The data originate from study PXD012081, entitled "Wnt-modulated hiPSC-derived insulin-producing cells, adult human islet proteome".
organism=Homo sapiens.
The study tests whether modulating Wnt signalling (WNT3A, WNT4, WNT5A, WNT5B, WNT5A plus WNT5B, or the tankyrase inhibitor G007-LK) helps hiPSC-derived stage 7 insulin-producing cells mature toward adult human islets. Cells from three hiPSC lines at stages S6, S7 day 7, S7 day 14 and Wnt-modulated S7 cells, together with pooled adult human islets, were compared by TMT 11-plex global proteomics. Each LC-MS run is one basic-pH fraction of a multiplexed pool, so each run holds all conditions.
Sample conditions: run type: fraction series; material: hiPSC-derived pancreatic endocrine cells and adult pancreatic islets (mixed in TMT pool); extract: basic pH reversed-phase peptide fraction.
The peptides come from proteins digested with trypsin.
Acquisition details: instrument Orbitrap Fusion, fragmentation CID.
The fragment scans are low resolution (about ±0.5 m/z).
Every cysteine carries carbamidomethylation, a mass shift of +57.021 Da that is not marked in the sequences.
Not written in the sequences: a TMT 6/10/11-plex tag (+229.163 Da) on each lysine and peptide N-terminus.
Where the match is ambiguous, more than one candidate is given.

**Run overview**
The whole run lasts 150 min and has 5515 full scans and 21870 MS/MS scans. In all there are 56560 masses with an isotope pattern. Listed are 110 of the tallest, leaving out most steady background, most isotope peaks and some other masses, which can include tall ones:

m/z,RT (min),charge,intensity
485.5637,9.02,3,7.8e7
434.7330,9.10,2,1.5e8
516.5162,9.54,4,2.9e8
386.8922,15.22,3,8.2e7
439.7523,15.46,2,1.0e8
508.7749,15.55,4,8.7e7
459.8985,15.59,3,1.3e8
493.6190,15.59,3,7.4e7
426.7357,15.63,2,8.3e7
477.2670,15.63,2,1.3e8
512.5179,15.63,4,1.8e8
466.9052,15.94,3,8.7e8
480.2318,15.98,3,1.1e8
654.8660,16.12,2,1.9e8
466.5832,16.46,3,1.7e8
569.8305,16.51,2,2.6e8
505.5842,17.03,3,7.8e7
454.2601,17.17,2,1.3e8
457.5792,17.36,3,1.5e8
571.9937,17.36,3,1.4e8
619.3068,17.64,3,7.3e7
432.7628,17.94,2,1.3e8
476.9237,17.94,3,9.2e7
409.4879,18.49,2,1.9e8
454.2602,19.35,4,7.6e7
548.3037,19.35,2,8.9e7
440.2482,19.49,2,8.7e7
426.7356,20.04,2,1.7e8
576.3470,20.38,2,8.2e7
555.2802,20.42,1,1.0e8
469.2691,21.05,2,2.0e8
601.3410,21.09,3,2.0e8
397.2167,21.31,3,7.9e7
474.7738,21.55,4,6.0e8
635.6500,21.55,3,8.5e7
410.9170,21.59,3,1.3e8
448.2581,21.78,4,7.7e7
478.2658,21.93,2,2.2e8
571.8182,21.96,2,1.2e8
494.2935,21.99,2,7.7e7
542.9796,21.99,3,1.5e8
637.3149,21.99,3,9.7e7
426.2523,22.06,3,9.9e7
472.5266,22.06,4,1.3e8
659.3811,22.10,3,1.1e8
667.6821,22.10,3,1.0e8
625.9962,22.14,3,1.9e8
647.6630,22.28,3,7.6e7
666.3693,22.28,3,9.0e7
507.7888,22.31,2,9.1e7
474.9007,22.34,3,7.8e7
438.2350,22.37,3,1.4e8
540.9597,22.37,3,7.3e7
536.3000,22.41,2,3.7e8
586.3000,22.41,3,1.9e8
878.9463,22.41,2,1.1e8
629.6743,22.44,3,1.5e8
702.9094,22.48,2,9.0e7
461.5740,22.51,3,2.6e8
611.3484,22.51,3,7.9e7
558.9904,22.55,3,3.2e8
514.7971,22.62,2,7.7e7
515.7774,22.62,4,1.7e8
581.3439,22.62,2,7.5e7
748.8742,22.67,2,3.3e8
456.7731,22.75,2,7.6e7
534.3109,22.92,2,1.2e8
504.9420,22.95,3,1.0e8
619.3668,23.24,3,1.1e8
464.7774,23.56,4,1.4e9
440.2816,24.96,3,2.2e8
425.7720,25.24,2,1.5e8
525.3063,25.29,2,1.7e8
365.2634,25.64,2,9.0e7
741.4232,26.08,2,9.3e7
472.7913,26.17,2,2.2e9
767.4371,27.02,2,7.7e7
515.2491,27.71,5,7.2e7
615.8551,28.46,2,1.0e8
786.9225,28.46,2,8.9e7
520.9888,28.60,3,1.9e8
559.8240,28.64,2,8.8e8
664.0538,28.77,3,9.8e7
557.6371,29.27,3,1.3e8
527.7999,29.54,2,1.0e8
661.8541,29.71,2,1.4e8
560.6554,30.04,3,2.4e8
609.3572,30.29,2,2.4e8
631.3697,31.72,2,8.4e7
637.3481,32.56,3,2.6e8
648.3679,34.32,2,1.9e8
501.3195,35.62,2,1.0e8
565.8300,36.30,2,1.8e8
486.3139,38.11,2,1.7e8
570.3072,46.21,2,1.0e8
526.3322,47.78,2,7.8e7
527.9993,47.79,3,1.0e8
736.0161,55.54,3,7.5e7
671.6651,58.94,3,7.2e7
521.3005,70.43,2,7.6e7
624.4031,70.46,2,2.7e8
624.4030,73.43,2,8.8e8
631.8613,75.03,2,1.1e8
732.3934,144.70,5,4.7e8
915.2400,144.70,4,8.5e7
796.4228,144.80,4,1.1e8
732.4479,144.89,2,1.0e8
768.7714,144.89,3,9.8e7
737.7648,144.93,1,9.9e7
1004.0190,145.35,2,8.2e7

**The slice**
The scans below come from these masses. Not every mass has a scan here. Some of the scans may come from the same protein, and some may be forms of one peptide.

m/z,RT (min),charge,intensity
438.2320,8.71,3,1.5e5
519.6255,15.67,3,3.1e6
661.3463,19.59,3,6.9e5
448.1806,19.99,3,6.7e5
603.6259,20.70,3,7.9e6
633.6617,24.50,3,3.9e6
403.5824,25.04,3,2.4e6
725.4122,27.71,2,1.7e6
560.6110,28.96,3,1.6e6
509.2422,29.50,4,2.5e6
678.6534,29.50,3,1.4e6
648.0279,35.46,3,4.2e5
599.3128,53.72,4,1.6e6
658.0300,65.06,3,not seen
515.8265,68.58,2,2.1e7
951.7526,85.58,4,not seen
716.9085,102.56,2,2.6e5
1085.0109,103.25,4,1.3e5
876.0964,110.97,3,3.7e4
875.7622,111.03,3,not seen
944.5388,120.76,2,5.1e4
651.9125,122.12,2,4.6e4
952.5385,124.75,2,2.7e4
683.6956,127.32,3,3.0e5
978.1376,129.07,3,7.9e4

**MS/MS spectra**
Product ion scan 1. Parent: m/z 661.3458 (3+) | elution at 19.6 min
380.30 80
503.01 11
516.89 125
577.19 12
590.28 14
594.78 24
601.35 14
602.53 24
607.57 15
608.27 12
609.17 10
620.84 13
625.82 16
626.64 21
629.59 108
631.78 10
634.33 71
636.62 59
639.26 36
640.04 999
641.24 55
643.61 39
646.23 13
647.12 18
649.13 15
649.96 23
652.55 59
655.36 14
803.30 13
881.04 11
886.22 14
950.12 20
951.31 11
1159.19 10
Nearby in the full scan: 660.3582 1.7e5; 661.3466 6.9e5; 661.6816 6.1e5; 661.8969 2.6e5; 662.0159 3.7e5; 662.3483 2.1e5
Fragment matches:
380.30	b3 2+
516.89	b6 2+
629.59	b8-H2O 2+
639.26	b8 2+
ID: GKN[Deamidated]ASDM[Oxidation]PETITSR, probability 50%
From: Isoform 2 of Signal peptide peptidase (HM13, Q8TCT9-2) (or a close relative), if the peptide is right

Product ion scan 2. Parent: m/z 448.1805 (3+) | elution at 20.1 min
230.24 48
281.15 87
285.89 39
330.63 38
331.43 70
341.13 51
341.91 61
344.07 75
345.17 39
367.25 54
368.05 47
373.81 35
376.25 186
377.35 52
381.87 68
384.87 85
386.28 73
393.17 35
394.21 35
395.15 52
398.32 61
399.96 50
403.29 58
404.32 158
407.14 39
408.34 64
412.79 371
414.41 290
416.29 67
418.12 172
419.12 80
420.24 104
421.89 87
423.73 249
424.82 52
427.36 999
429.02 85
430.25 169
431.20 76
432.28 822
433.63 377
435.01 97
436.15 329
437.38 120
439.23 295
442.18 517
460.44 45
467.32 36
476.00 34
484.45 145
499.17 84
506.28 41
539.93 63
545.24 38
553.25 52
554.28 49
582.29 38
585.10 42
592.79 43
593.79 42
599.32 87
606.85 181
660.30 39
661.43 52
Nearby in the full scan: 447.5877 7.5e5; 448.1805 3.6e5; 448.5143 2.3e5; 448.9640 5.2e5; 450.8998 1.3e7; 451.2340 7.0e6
Fragment matches: no assignments
ID: no peptide assigned

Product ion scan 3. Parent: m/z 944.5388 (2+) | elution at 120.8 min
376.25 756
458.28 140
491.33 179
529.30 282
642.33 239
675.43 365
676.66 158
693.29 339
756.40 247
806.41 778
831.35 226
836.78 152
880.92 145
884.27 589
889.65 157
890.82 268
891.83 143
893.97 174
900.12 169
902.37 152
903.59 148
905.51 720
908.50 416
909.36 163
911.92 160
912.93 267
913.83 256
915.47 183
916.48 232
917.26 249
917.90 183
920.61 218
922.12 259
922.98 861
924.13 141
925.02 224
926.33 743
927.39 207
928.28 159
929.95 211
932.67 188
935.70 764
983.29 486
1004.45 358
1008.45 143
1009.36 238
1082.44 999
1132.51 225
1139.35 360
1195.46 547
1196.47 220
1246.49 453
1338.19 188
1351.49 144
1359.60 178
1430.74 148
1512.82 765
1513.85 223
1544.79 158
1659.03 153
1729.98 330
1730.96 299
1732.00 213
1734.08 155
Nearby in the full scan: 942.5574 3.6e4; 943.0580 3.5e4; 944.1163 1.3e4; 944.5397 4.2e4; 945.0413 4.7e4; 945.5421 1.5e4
Fragment matches:
376.25	y1
458.28	b2
491.33	y2
529.30	b3
642.33	b4
693.29	y3
756.40	b5
806.41	y4
884.27	b6
905.51	y5
935.70	prec-H2O 2+
983.29	b7
1004.45	y6
1082.44	b8
1132.51	y7
1195.46	b9
1196.47	b9 isotope
1246.49	y8
1359.60	y9
1430.74	y10
1512.82	b11
1513.85	b11 isotope
1544.79	y11
ID: NNALNQVVLW[Oxidation]DK, probability 90%
From: Signal peptidase complex subunit 3 (SPCS3, P61009)

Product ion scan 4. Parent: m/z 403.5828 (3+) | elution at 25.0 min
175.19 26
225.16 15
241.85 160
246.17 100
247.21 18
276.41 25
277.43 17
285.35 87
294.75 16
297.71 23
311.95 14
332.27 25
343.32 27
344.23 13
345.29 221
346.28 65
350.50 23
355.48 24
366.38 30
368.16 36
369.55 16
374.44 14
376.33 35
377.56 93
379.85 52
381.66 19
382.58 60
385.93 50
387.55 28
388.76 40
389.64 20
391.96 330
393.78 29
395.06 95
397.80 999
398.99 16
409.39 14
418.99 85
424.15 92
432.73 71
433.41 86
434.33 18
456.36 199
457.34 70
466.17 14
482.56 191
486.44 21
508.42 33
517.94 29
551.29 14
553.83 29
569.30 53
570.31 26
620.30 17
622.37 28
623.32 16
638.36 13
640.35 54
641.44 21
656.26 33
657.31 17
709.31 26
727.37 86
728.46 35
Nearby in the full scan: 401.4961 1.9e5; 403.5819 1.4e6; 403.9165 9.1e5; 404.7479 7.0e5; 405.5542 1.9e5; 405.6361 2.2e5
Fragment matches:
175.19	y1
241.85	y4 2+
246.17	y2
285.35	y5 2+
343.32	b1
345.29	y3
377.56	y7 2+
397.80	prec-H2O 3+
432.73	b6 2+
456.36	b2
457.34	b2 isotope
482.56	b7 2+
517.94	b8 2+
569.30	y5
570.31	y5 isotope
640.35	b4
641.44	b4 isotope
656.26	y6
657.31	y6 isotope
727.37	b5
728.46	b5 isotope
ID: LLPSSHVAR, probability 99%
From: Structural maintenance of chromosomes flexible hinge domain-containing protein 1 (SMCHD1, A6NHR9)

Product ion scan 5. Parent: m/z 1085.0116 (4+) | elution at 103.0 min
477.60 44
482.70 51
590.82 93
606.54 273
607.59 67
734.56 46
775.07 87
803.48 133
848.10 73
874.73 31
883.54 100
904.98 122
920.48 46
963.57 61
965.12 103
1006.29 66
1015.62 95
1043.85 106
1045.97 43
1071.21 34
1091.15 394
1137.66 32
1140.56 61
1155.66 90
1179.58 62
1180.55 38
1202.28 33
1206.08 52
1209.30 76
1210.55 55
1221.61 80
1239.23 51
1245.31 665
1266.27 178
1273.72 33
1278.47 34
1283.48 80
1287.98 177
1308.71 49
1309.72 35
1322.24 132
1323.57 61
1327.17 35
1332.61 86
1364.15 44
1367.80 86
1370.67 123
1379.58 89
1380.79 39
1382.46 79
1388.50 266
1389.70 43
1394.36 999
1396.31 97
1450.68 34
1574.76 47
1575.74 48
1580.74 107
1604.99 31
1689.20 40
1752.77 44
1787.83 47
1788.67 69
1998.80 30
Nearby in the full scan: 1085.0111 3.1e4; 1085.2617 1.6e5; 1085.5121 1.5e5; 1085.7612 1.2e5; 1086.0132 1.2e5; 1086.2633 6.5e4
Fragment matches:
590.82	y6 2+
606.54	y3 or b3
920.48	b6
963.57	y4
1043.85	y24 3+
1179.58	y6
1180.55	y6 isotope
1209.30	b8
1287.98	b30 3+
1308.71	y7
1309.72	y7 isotope
1379.58	b10 or y8
1604.99	y11
ID: NFDAGWCEIGASRNPCDETYCGPAAESEKETK, probability 90%
From: Carboxypeptidase B (CPB1, P15086)

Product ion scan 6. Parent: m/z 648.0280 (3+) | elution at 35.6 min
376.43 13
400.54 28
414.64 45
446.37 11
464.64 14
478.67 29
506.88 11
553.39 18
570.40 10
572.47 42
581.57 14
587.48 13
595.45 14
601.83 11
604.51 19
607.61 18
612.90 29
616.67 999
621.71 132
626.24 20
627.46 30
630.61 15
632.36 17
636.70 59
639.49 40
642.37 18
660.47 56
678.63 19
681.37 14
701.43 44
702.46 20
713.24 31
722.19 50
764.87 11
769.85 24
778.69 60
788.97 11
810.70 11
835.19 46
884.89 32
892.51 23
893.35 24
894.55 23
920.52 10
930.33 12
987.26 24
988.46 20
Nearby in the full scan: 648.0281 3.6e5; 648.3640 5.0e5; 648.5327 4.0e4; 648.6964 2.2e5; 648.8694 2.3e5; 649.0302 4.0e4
Fragment matches:
621.71	b10 2+
701.43	y6
702.46	y6 isotope
835.19	b14 2+
ID: RLAQEQGGGDNSLLVR, probability 99%
From: Vacuolar protein sorting-associated protein 51 homolog (VPS51, Q9UID3)

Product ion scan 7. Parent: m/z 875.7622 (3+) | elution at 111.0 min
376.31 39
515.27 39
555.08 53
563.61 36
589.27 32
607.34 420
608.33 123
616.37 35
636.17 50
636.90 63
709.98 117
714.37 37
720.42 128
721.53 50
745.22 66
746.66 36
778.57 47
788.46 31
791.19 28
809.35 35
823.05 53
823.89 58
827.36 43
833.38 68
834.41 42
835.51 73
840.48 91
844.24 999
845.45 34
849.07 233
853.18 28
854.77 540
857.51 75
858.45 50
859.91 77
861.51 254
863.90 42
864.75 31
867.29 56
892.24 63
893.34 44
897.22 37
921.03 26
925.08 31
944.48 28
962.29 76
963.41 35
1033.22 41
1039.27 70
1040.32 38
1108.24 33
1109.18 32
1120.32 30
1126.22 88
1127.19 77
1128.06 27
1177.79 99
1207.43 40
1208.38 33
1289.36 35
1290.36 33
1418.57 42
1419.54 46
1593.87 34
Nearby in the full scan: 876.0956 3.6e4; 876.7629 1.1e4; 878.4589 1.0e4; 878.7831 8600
Fragment matches:
515.27	b3
607.34	y5
608.33	y5 isotope
616.37	b4
709.98	b10 2+
720.42	y6
721.53	y6 isotope
745.22	b5
833.38	y7
834.41	y7 isotope
867.29	y15 2+
892.24	b6
893.34	b6 isotope
962.29	y8
963.41	y8 isotope
1039.27	b7
1040.32	b7 isotope
1120.32	y10
1126.22	b8
1127.19	b8 isotope
1177.79	b19 2+
1207.43	y11
1208.38	y11 isotope
1289.36	b9
1290.36	b9 isotope
1418.57	b10
1419.54	b10 isotope
ID: GEVTEM[Oxidation]FSYESSAEILPHTPR, probability 99%
From: Isoform 2 of Signal peptide peptidase (HM13, Q8TCT9-2) (or a close relative)

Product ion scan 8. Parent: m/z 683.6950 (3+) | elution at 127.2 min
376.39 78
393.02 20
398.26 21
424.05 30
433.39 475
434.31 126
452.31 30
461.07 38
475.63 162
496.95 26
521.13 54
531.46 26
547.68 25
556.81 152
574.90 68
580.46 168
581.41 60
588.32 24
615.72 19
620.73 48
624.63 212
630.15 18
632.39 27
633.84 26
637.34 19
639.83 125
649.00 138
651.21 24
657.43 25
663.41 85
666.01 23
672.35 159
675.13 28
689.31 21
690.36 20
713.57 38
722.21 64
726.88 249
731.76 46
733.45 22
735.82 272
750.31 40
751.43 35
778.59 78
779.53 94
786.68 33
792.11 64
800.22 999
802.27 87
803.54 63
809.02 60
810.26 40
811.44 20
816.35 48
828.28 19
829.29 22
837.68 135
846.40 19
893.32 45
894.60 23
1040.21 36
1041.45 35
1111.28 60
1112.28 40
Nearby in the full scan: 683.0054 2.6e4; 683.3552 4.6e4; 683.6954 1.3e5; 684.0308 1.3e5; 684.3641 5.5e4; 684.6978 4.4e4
Fragment matches:
376.39	y1
433.39	y2
434.31	y2 isotope
531.46	b3
580.46	y3
581.41	y3 isotope
632.39	b4
663.41	y4-H2O
733.45	b5
735.82	b11 2+
800.22	b12-H2O 2+
837.68	b13 2+
ID: TSLTTCFAQETFGK, probability 99%
From: Ras-related protein Rab-28 (RAB28, P51157)

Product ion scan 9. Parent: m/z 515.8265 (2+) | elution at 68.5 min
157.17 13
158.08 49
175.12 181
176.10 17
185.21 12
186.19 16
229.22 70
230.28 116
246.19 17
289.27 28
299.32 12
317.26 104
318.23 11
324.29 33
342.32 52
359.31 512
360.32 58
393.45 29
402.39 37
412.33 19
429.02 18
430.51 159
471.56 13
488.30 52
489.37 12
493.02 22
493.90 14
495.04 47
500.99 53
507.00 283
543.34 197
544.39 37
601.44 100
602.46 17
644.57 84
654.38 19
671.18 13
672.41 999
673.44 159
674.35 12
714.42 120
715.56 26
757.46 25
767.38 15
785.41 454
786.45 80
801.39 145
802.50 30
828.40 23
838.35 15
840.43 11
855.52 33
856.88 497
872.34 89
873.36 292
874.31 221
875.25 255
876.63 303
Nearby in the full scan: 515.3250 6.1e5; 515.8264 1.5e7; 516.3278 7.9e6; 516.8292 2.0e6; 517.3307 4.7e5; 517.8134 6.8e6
Fragment matches:
158.08	y1-NH3
175.12	y1
229.22	y2-NH3
289.27	a1
317.26	b1
342.32	y3-NH3
359.31	y3
360.32	y3 isotope
402.39	a2
430.51	b2
488.30	y4
489.37	y4 isotope
507.00	prec-H2O 2+
543.34	b3
544.39	b3 isotope
601.44	y5
602.46	y5 isotope
672.41	b4
673.44	b4 isotope
714.42	y6
715.56	y6 isotope
757.46	a5
785.41	b5
786.45	b5 isotope
ID: SLLELAR, probability 99%
From: Nuclear autoantigenic sperm protein (NASP, P49321)

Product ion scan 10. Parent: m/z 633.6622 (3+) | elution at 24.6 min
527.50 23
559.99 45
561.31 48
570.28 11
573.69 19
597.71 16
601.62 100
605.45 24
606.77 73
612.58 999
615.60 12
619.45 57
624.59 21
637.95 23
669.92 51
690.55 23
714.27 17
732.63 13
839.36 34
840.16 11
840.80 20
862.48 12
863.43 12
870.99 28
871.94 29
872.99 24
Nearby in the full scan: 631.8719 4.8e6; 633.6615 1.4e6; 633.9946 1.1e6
Fragment matches:
559.99	b6 2+
561.31	b3
605.45	y8 2+
669.92	y9 2+
ID: SEDEAKFPTM[Oxidation]NR, probability 90%
From: Protein kinase C delta type (PRKCD, Q05655)

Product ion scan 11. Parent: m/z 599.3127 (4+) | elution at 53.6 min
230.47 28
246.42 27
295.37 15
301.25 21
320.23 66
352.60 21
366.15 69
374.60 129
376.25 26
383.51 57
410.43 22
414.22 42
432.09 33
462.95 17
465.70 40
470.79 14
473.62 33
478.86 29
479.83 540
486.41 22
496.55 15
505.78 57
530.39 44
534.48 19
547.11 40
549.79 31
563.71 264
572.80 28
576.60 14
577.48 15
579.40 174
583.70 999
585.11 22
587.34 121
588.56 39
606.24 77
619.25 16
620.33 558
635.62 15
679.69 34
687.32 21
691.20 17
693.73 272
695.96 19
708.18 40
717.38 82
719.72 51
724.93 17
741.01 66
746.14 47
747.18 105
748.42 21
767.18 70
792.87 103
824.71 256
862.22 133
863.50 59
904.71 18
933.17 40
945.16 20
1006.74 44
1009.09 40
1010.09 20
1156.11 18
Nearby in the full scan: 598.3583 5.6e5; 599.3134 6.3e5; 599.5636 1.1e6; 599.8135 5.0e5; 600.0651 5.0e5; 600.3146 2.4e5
Fragment matches:
301.25	b1
374.60	y6 2+
486.41	b3
530.39	y4
563.71	b7 2+
587.34	y5
620.33	b8 2+
693.73	b9 2+
717.38	b15 3+
747.18	y6
767.18	b10 2+
824.71	b11 2+
862.22	y7
933.17	b13 2+
1006.74	b14 2+
ID: AGQNKPAIFM[Oxidation]DCGFHAR, probability 99%
From: Carboxypeptidase B (CPB1, P15086)

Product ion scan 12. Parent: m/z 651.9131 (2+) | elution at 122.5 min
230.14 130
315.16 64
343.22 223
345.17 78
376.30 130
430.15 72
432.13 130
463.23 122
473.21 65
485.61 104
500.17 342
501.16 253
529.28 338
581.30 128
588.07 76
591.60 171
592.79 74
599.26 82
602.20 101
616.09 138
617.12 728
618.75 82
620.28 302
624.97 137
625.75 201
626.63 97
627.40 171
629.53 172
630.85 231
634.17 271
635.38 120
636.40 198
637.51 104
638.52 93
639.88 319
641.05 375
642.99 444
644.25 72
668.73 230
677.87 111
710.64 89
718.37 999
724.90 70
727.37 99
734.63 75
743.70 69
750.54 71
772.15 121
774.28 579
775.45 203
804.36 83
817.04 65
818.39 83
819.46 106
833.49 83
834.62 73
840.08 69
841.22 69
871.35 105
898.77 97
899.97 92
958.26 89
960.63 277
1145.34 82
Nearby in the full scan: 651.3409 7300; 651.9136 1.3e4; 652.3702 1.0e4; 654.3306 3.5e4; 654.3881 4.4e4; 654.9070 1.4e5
Fragment matches:
315.16	a1
343.22	b1
376.30	y1
463.23	y2
529.28	b2
642.99	prec-H2O 2+
727.37	b4
774.28	y5
775.45	y5 isotope
960.63	y6
ID: LWPTLSK, probability 95%
From: Myotubularin-related protein 13 (SBF2, Q86WG5)

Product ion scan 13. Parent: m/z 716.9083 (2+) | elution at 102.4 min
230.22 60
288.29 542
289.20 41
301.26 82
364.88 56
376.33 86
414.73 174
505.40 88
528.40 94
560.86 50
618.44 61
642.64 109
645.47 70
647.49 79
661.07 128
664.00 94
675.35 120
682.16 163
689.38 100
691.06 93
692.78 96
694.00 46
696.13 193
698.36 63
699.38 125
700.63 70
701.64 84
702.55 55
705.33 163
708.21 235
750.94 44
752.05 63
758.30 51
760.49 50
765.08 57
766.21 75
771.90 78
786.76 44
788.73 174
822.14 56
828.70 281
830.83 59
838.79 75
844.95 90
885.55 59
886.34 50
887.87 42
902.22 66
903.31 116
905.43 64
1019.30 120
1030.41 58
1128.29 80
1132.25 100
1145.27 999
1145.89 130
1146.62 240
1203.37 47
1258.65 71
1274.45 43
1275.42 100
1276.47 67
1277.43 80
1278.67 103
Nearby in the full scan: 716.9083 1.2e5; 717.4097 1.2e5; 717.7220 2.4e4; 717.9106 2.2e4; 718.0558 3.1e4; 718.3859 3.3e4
Fragment matches:
288.29	y2
301.26	b1
528.40	b3
645.47	y5
647.49	a4
675.35	b4
708.21	prec-H2O 2+
760.49	a5
788.73	b5
885.55	b6-NH3
905.43	y7
1145.89	b8
1258.65	b9
ID: AINFLNQDIR, probability 99%
From: Nuclear receptor subfamily 6 group A member 1 (NR6A1, Q15406)

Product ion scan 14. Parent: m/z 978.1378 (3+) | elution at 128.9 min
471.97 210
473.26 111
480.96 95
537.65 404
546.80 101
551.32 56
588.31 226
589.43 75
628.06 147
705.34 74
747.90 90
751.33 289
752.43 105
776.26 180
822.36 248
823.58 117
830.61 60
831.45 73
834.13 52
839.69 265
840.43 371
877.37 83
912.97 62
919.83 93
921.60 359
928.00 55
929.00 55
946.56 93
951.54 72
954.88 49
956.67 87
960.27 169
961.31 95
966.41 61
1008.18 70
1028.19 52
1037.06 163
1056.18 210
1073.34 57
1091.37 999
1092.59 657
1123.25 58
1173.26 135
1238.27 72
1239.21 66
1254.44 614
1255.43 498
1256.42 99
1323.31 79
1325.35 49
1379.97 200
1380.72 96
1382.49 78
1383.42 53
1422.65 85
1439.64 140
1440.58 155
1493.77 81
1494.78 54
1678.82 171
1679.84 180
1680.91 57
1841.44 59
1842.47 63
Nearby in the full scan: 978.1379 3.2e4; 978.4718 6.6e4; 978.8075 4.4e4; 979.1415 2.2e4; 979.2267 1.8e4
Fragment matches:
473.26	y4
551.32	b3
588.31	y5
589.43	y5 isotope
628.06	b10 2+
705.34	b5
751.33	y6
752.43	y6 isotope
776.26	b6 or b14 2+
822.36	y7
839.69	y16 2+
877.37	b7
921.60	y17 2+
1056.18	b19 2+
1091.37	b20 2+ or b9
1173.26	b21 2+
1254.44	b10
1255.43	b10 isotope
1323.31	b24 2+
1325.35	y11
1379.97	b25 2+
1382.49	y12
1383.42	y12 isotope
1422.65	b12
1439.64	y13
1440.58	y13 isotope
1493.77	b13
1494.78	b13 isotope
1678.82	y16
1679.84	y16 isotope
ID: TYGPGATTIYPAAGGSDDWAYDQGIR, probability 99%
From: Carboxypeptidase B (CPB1, P15086)

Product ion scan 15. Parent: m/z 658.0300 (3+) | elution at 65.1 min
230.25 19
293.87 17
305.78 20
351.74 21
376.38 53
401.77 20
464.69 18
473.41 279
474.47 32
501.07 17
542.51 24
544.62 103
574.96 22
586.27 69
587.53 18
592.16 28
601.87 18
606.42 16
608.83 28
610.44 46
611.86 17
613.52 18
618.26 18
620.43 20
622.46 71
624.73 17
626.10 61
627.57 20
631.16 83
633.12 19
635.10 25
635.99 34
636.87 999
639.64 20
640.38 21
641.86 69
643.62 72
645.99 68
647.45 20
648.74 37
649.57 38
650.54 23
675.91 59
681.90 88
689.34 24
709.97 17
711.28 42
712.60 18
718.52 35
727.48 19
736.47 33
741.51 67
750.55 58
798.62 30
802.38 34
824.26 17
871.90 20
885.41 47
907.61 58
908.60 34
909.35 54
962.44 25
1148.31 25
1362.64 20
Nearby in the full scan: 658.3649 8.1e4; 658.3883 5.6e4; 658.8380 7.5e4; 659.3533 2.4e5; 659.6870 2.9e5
Fragment matches:
376.38	y1
473.41	y2
474.47	y2 isotope
542.51	b3
574.96	b8 2+
610.44	y3
622.46	b9-H2O 2+
631.16	b9 2+
681.90	b10 2+
689.34	b4
741.51	b11-H2O 2+
750.55	b11 2+
802.38	b5
962.44	b6
ID: AQIM[Oxidation]LCGEITHPK, probability 99%
From: SPATS2-like protein (SPATS2L, Q9NUQ6)

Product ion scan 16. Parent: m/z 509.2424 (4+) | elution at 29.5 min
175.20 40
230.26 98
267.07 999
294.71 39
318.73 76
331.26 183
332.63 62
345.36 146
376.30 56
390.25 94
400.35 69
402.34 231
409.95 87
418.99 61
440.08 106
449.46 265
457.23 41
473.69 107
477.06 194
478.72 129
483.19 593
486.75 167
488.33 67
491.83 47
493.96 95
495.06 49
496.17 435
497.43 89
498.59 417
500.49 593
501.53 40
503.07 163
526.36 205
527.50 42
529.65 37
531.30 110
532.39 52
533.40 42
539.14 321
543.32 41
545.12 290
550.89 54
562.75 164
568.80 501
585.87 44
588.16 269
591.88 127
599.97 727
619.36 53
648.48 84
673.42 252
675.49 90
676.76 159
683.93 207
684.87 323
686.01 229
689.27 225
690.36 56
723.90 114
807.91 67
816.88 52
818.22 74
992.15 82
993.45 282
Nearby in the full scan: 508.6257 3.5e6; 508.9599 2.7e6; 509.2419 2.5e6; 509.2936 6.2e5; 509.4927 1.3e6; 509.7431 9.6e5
Fragment matches:
175.20	y1
294.71	y6 2+
331.26	y3
332.63	b3 2+
345.36	y7 2+
390.25	b4 2+
402.34	y4
449.46	b9 3+
483.19	b10 3+ or y9-H2O 2+
526.36	b7 2+
531.30	y5
532.39	y5 isotope
545.12	b12 3+
568.80	b13 3+
588.16	y6
599.97	y11 2+ or b8 2+
619.36	y12-H2O 2+
673.42	b9 2+
689.27	y7
690.36	y7 isotope
723.90	b10 2+
807.91	b12-H2O 2+
816.88	b12 2+
ID: HCHDGTNFFTGEAGVR, probability 99%
From: Alpha-L-iduronidase (IDUA, P35475)

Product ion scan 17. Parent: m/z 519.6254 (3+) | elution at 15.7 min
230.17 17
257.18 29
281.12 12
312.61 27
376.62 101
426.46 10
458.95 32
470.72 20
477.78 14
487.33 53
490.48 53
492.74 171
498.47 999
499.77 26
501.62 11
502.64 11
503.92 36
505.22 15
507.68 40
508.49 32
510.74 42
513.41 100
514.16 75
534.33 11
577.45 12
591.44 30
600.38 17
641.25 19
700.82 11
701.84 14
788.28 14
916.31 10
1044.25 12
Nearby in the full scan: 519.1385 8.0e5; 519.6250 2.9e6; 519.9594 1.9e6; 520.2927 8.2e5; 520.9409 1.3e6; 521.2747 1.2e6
Fragment matches:
458.95	b6 2+
490.48	b2
513.41	y2
591.44	b8 2+
ID: LM[Oxidation]PSNQQHK, probability 99%
From: Structural maintenance of chromosomes flexible hinge domain-containing protein 1 (SMCHD1, A6NHR9)

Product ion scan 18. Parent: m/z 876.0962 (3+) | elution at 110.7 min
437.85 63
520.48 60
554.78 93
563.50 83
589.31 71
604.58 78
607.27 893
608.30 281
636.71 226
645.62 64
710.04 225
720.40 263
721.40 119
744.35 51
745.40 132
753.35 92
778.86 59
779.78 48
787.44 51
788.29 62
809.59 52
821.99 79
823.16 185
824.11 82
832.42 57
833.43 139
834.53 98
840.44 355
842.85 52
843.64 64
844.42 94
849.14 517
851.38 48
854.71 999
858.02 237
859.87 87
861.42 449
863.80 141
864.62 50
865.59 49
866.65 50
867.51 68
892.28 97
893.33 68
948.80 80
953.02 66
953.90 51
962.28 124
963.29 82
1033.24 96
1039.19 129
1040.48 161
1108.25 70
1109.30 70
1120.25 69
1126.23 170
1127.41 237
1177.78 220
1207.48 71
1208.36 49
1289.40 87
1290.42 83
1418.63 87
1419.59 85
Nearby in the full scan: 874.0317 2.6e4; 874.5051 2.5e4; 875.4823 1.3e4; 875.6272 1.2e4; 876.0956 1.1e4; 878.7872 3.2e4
Fragment matches:
589.31	y5-H2O
607.27	y5
608.30	y5 isotope
710.04	b10 2+
720.40	y6
721.40	y6 isotope
744.35	b11-H2O 2+
745.40	b5
753.35	b11 2+
823.16	b13-H2O 2+
832.42	b13 2+
833.43	y7
867.51	y15 2+
892.28	b6
893.33	b6 isotope
962.28	y8
963.29	y8 isotope
1033.24	y9
1039.19	b7
1126.23	b8
1127.41	b18 2+
1177.78	b19 2+
1207.48	y11
1208.36	y11 isotope
1289.40	b9
1290.42	b9 isotope
1418.63	b10
1419.59	b10 isotope
ID: GEVTEM[Oxidation]FSYESSAEILPHTPR with an M+1 precursor, probability 99%
From: Isoform 2 of Signal peptide peptidase (HM13, Q8TCT9-2) (or a close relative)

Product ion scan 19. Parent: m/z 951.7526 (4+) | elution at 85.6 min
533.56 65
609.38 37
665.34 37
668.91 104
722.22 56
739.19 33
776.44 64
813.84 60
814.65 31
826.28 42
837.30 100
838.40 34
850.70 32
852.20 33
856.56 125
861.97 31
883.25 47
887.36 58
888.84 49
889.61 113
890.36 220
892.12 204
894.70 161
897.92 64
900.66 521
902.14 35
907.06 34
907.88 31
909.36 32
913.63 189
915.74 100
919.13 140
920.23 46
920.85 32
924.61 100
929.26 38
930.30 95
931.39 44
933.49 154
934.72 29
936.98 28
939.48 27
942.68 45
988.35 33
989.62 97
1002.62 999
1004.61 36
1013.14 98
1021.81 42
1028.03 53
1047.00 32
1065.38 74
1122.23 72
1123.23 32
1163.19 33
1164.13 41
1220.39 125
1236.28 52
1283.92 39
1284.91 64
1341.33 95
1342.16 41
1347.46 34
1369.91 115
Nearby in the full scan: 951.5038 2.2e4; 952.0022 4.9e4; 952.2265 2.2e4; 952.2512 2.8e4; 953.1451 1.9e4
Fragment matches:
665.34	y3
668.91	b14 3+
722.22	y4
837.30	y5
838.40	y5 isotope
856.56	b19 3+
890.36	b12 2+
894.70	b20 3+
900.66	y14 2+
913.63	b21 3+
930.30	b4
931.39	b4 isotope
989.62	b23 3+
1002.62	b14 2+
1013.14	y16 2+
1065.38	y7
1122.23	y8
1123.23	y8 isotope
1220.39	b18 2+
1236.28	y9
1341.33	b20 2+
1347.46	y10-NH3
1369.91	b21 2+
ID: DKVERPEAGPLQPQPPQIQNGPMN[Deamidated]GCEK with an M+1 precursor, probability 65%
From: SPATS2-like protein (SPATS2L, Q9NUQ6), if the peptide is right

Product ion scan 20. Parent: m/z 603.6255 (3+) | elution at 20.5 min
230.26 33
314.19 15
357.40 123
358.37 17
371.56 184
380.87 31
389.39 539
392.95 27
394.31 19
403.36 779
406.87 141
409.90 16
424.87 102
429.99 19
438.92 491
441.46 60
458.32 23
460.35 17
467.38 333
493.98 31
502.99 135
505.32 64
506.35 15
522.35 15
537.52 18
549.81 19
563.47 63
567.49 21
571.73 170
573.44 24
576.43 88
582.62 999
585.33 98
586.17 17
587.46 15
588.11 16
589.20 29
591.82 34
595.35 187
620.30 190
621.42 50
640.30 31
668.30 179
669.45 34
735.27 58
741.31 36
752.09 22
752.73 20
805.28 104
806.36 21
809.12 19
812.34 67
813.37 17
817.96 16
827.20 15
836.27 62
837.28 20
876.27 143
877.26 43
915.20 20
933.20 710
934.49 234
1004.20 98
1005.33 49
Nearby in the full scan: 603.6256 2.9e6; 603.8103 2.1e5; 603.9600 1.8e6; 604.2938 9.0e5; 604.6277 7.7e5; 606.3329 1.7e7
Fragment matches:
389.39	y3
403.36	b4 2+
438.92	b5 2+
467.38	y8 2+
502.99	y9 2+
505.32	b2
506.35	b2 isotope
571.73	y10 2+
595.35	b8 2+
620.30	y5
621.42	y5 isotope
640.30	a3
668.30	b3
669.45	b3 isotope
735.27	y6
805.28	b4
806.36	b4 isotope
836.27	y7
837.28	y7 isotope
876.27	b5
877.26	b5 isotope
933.20	y8
1004.20	y9
1005.33	y9 isotope
ID: QM[Oxidation]YHAPTDCATIR, probability 99%
From: E3 ubiquitin-protein ligase ARIH2 (ARIH2, O95376)

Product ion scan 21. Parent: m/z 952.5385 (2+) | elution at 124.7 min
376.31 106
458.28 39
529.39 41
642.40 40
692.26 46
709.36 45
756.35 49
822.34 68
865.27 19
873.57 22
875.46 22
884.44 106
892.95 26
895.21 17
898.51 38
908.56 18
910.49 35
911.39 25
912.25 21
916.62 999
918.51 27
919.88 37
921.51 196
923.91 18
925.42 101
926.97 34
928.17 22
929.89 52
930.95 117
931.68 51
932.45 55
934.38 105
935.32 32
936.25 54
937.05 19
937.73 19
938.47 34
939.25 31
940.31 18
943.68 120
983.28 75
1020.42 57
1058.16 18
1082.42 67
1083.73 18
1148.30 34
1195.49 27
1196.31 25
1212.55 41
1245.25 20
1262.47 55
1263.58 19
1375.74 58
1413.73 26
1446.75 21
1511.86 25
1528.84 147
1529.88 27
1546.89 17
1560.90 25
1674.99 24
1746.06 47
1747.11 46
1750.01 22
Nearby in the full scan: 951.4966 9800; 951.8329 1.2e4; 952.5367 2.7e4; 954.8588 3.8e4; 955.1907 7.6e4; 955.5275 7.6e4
Against scan 3, this peptide measures about 16.00 Da heavier. Shared peaks include that scan's b2, b3, b4, b5, b6, b8, b9 and y1. Shifted by that mass: scan 3's b11 to 1528.84, y3 to 709.36, y4 to 822.34, y5 to 921.51, y6 to 1020.42.
Fragment matches:
376.31	y1
458.28	b2
529.39	b3
642.40	b4
692.26	y3-NH3
709.36	y3
756.35	b5
822.34	y4
884.44	b6
921.51	y5
943.68	prec-H2O 2+
1020.42	y6
1082.42	b8
1195.49	b9
1196.31	b9 isotope
1375.74	y9
1413.73	b10
1446.75	y10
1511.86	b11-NH3
1528.84	b11
1529.88	b11 isotope
1560.90	y11
ID: NNALNQVVLW[Dioxidation]DK, probability 90%
From: Signal peptidase complex subunit 3 (SPCS3, P61009)

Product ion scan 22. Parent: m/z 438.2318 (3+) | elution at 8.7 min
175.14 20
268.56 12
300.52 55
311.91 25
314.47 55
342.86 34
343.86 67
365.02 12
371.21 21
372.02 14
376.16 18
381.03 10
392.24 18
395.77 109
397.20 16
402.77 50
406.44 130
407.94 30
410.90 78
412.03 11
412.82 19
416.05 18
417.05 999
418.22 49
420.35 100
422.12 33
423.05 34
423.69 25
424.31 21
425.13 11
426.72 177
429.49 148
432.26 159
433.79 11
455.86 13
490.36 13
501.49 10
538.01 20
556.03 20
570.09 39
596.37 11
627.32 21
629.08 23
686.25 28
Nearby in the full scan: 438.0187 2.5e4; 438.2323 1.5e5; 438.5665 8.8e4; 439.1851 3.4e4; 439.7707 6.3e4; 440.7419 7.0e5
Fragment matches:
311.91	y2
371.21	b5 2+
407.94	y3-NH3
432.26	prec-H2O 3+
627.32	b3
629.08	y5
686.25	y6
ID: IM[Oxidation]HGGM[Oxidation]IHR, probability 99%
From: Peripheral plasma membrane protein CASK (CASK, O14936)

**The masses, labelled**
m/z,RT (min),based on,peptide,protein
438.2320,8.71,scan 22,IM[Oxidation]HGGM[Oxidation]IHR,CASK
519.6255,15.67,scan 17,LM[Oxidation]PSNQQHK,SMCHD1
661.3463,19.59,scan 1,GKN[Deamidated]ASDM[Oxidation]PETITSR (only a guess),"HM13 (or a close relative), if the peptide is right"
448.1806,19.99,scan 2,unassigned,-
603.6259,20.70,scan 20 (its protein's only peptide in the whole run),QM[Oxidation]YHAPTDCATIR,ARIH2 (rests on one peptide)
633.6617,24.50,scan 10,SEDEAKFPTM[Oxidation]NR,PRKCD
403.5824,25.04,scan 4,LLPSSHVAR,SMCHD1
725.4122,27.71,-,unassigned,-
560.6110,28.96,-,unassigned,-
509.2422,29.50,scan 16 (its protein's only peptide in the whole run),HCHDGTNFFTGEAGVR,IDUA (rests on one peptide)
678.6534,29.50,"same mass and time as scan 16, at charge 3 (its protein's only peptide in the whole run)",HCHDGTNFFTGEAGVR,IDUA (rests on one peptide)
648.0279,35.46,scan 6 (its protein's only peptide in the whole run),RLAQEQGGGDNSLLVR,VPS51 (rests on one peptide)
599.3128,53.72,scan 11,AGQNKPAIFM[Oxidation]DCGFHAR,CPB1
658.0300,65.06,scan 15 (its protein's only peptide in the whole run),AQIM[Oxidation]LCGEITHPK,SPATS2L (rests on one peptide)
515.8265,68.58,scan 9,SLLELAR,NASP
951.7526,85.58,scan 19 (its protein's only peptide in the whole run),DKVERPEAGPLQPQPPQIQNGPMN[Deamidated]GCEK with an M+1 precursor (uncertain),"SPATS2L, if the peptide is right (rests on one peptide)"
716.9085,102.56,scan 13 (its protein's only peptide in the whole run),AINFLNQDIR,NR6A1 (rests on one peptide)
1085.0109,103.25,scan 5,NFDAGWCEIGASRNPCDETYCGPAAESEKETK,CPB1
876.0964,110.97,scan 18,GEVTEM[Oxidation]FSYESSAEILPHTPR with an M+1 precursor,HM13 (or a close relative)
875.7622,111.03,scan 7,GEVTEM[Oxidation]FSYESSAEILPHTPR,HM13 (or a close relative)
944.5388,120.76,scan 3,NNALNQVVLW[Oxidation]DK,SPCS3
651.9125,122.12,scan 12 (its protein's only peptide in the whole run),LWPTLSK,SBF2 (rests on one peptide)
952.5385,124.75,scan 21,NNALNQVVLW[Dioxidation]DK,SPCS3
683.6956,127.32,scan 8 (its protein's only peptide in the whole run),TSLTTCFAQETFGK,RAB28 (rests on one peptide)
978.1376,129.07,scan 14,TYGPGATTIYPAAGGSDDWAYDQGIR,CPB1

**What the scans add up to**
- Scans 4 and 17: 2 peptides of Structural maintenance of chromosomes flexible hinge domain-containing protein 1 (SMCHD1, A6NHR9). These scans cover residues 1030-1038 and 1310-1318 of its 2005 residues.
- Scans 5, 11 and 14: 3 peptides of Carboxypeptidase B (CPB1, P15086). These scans cover residues 162-178, 253-284 and 347-372 of its 417 residues.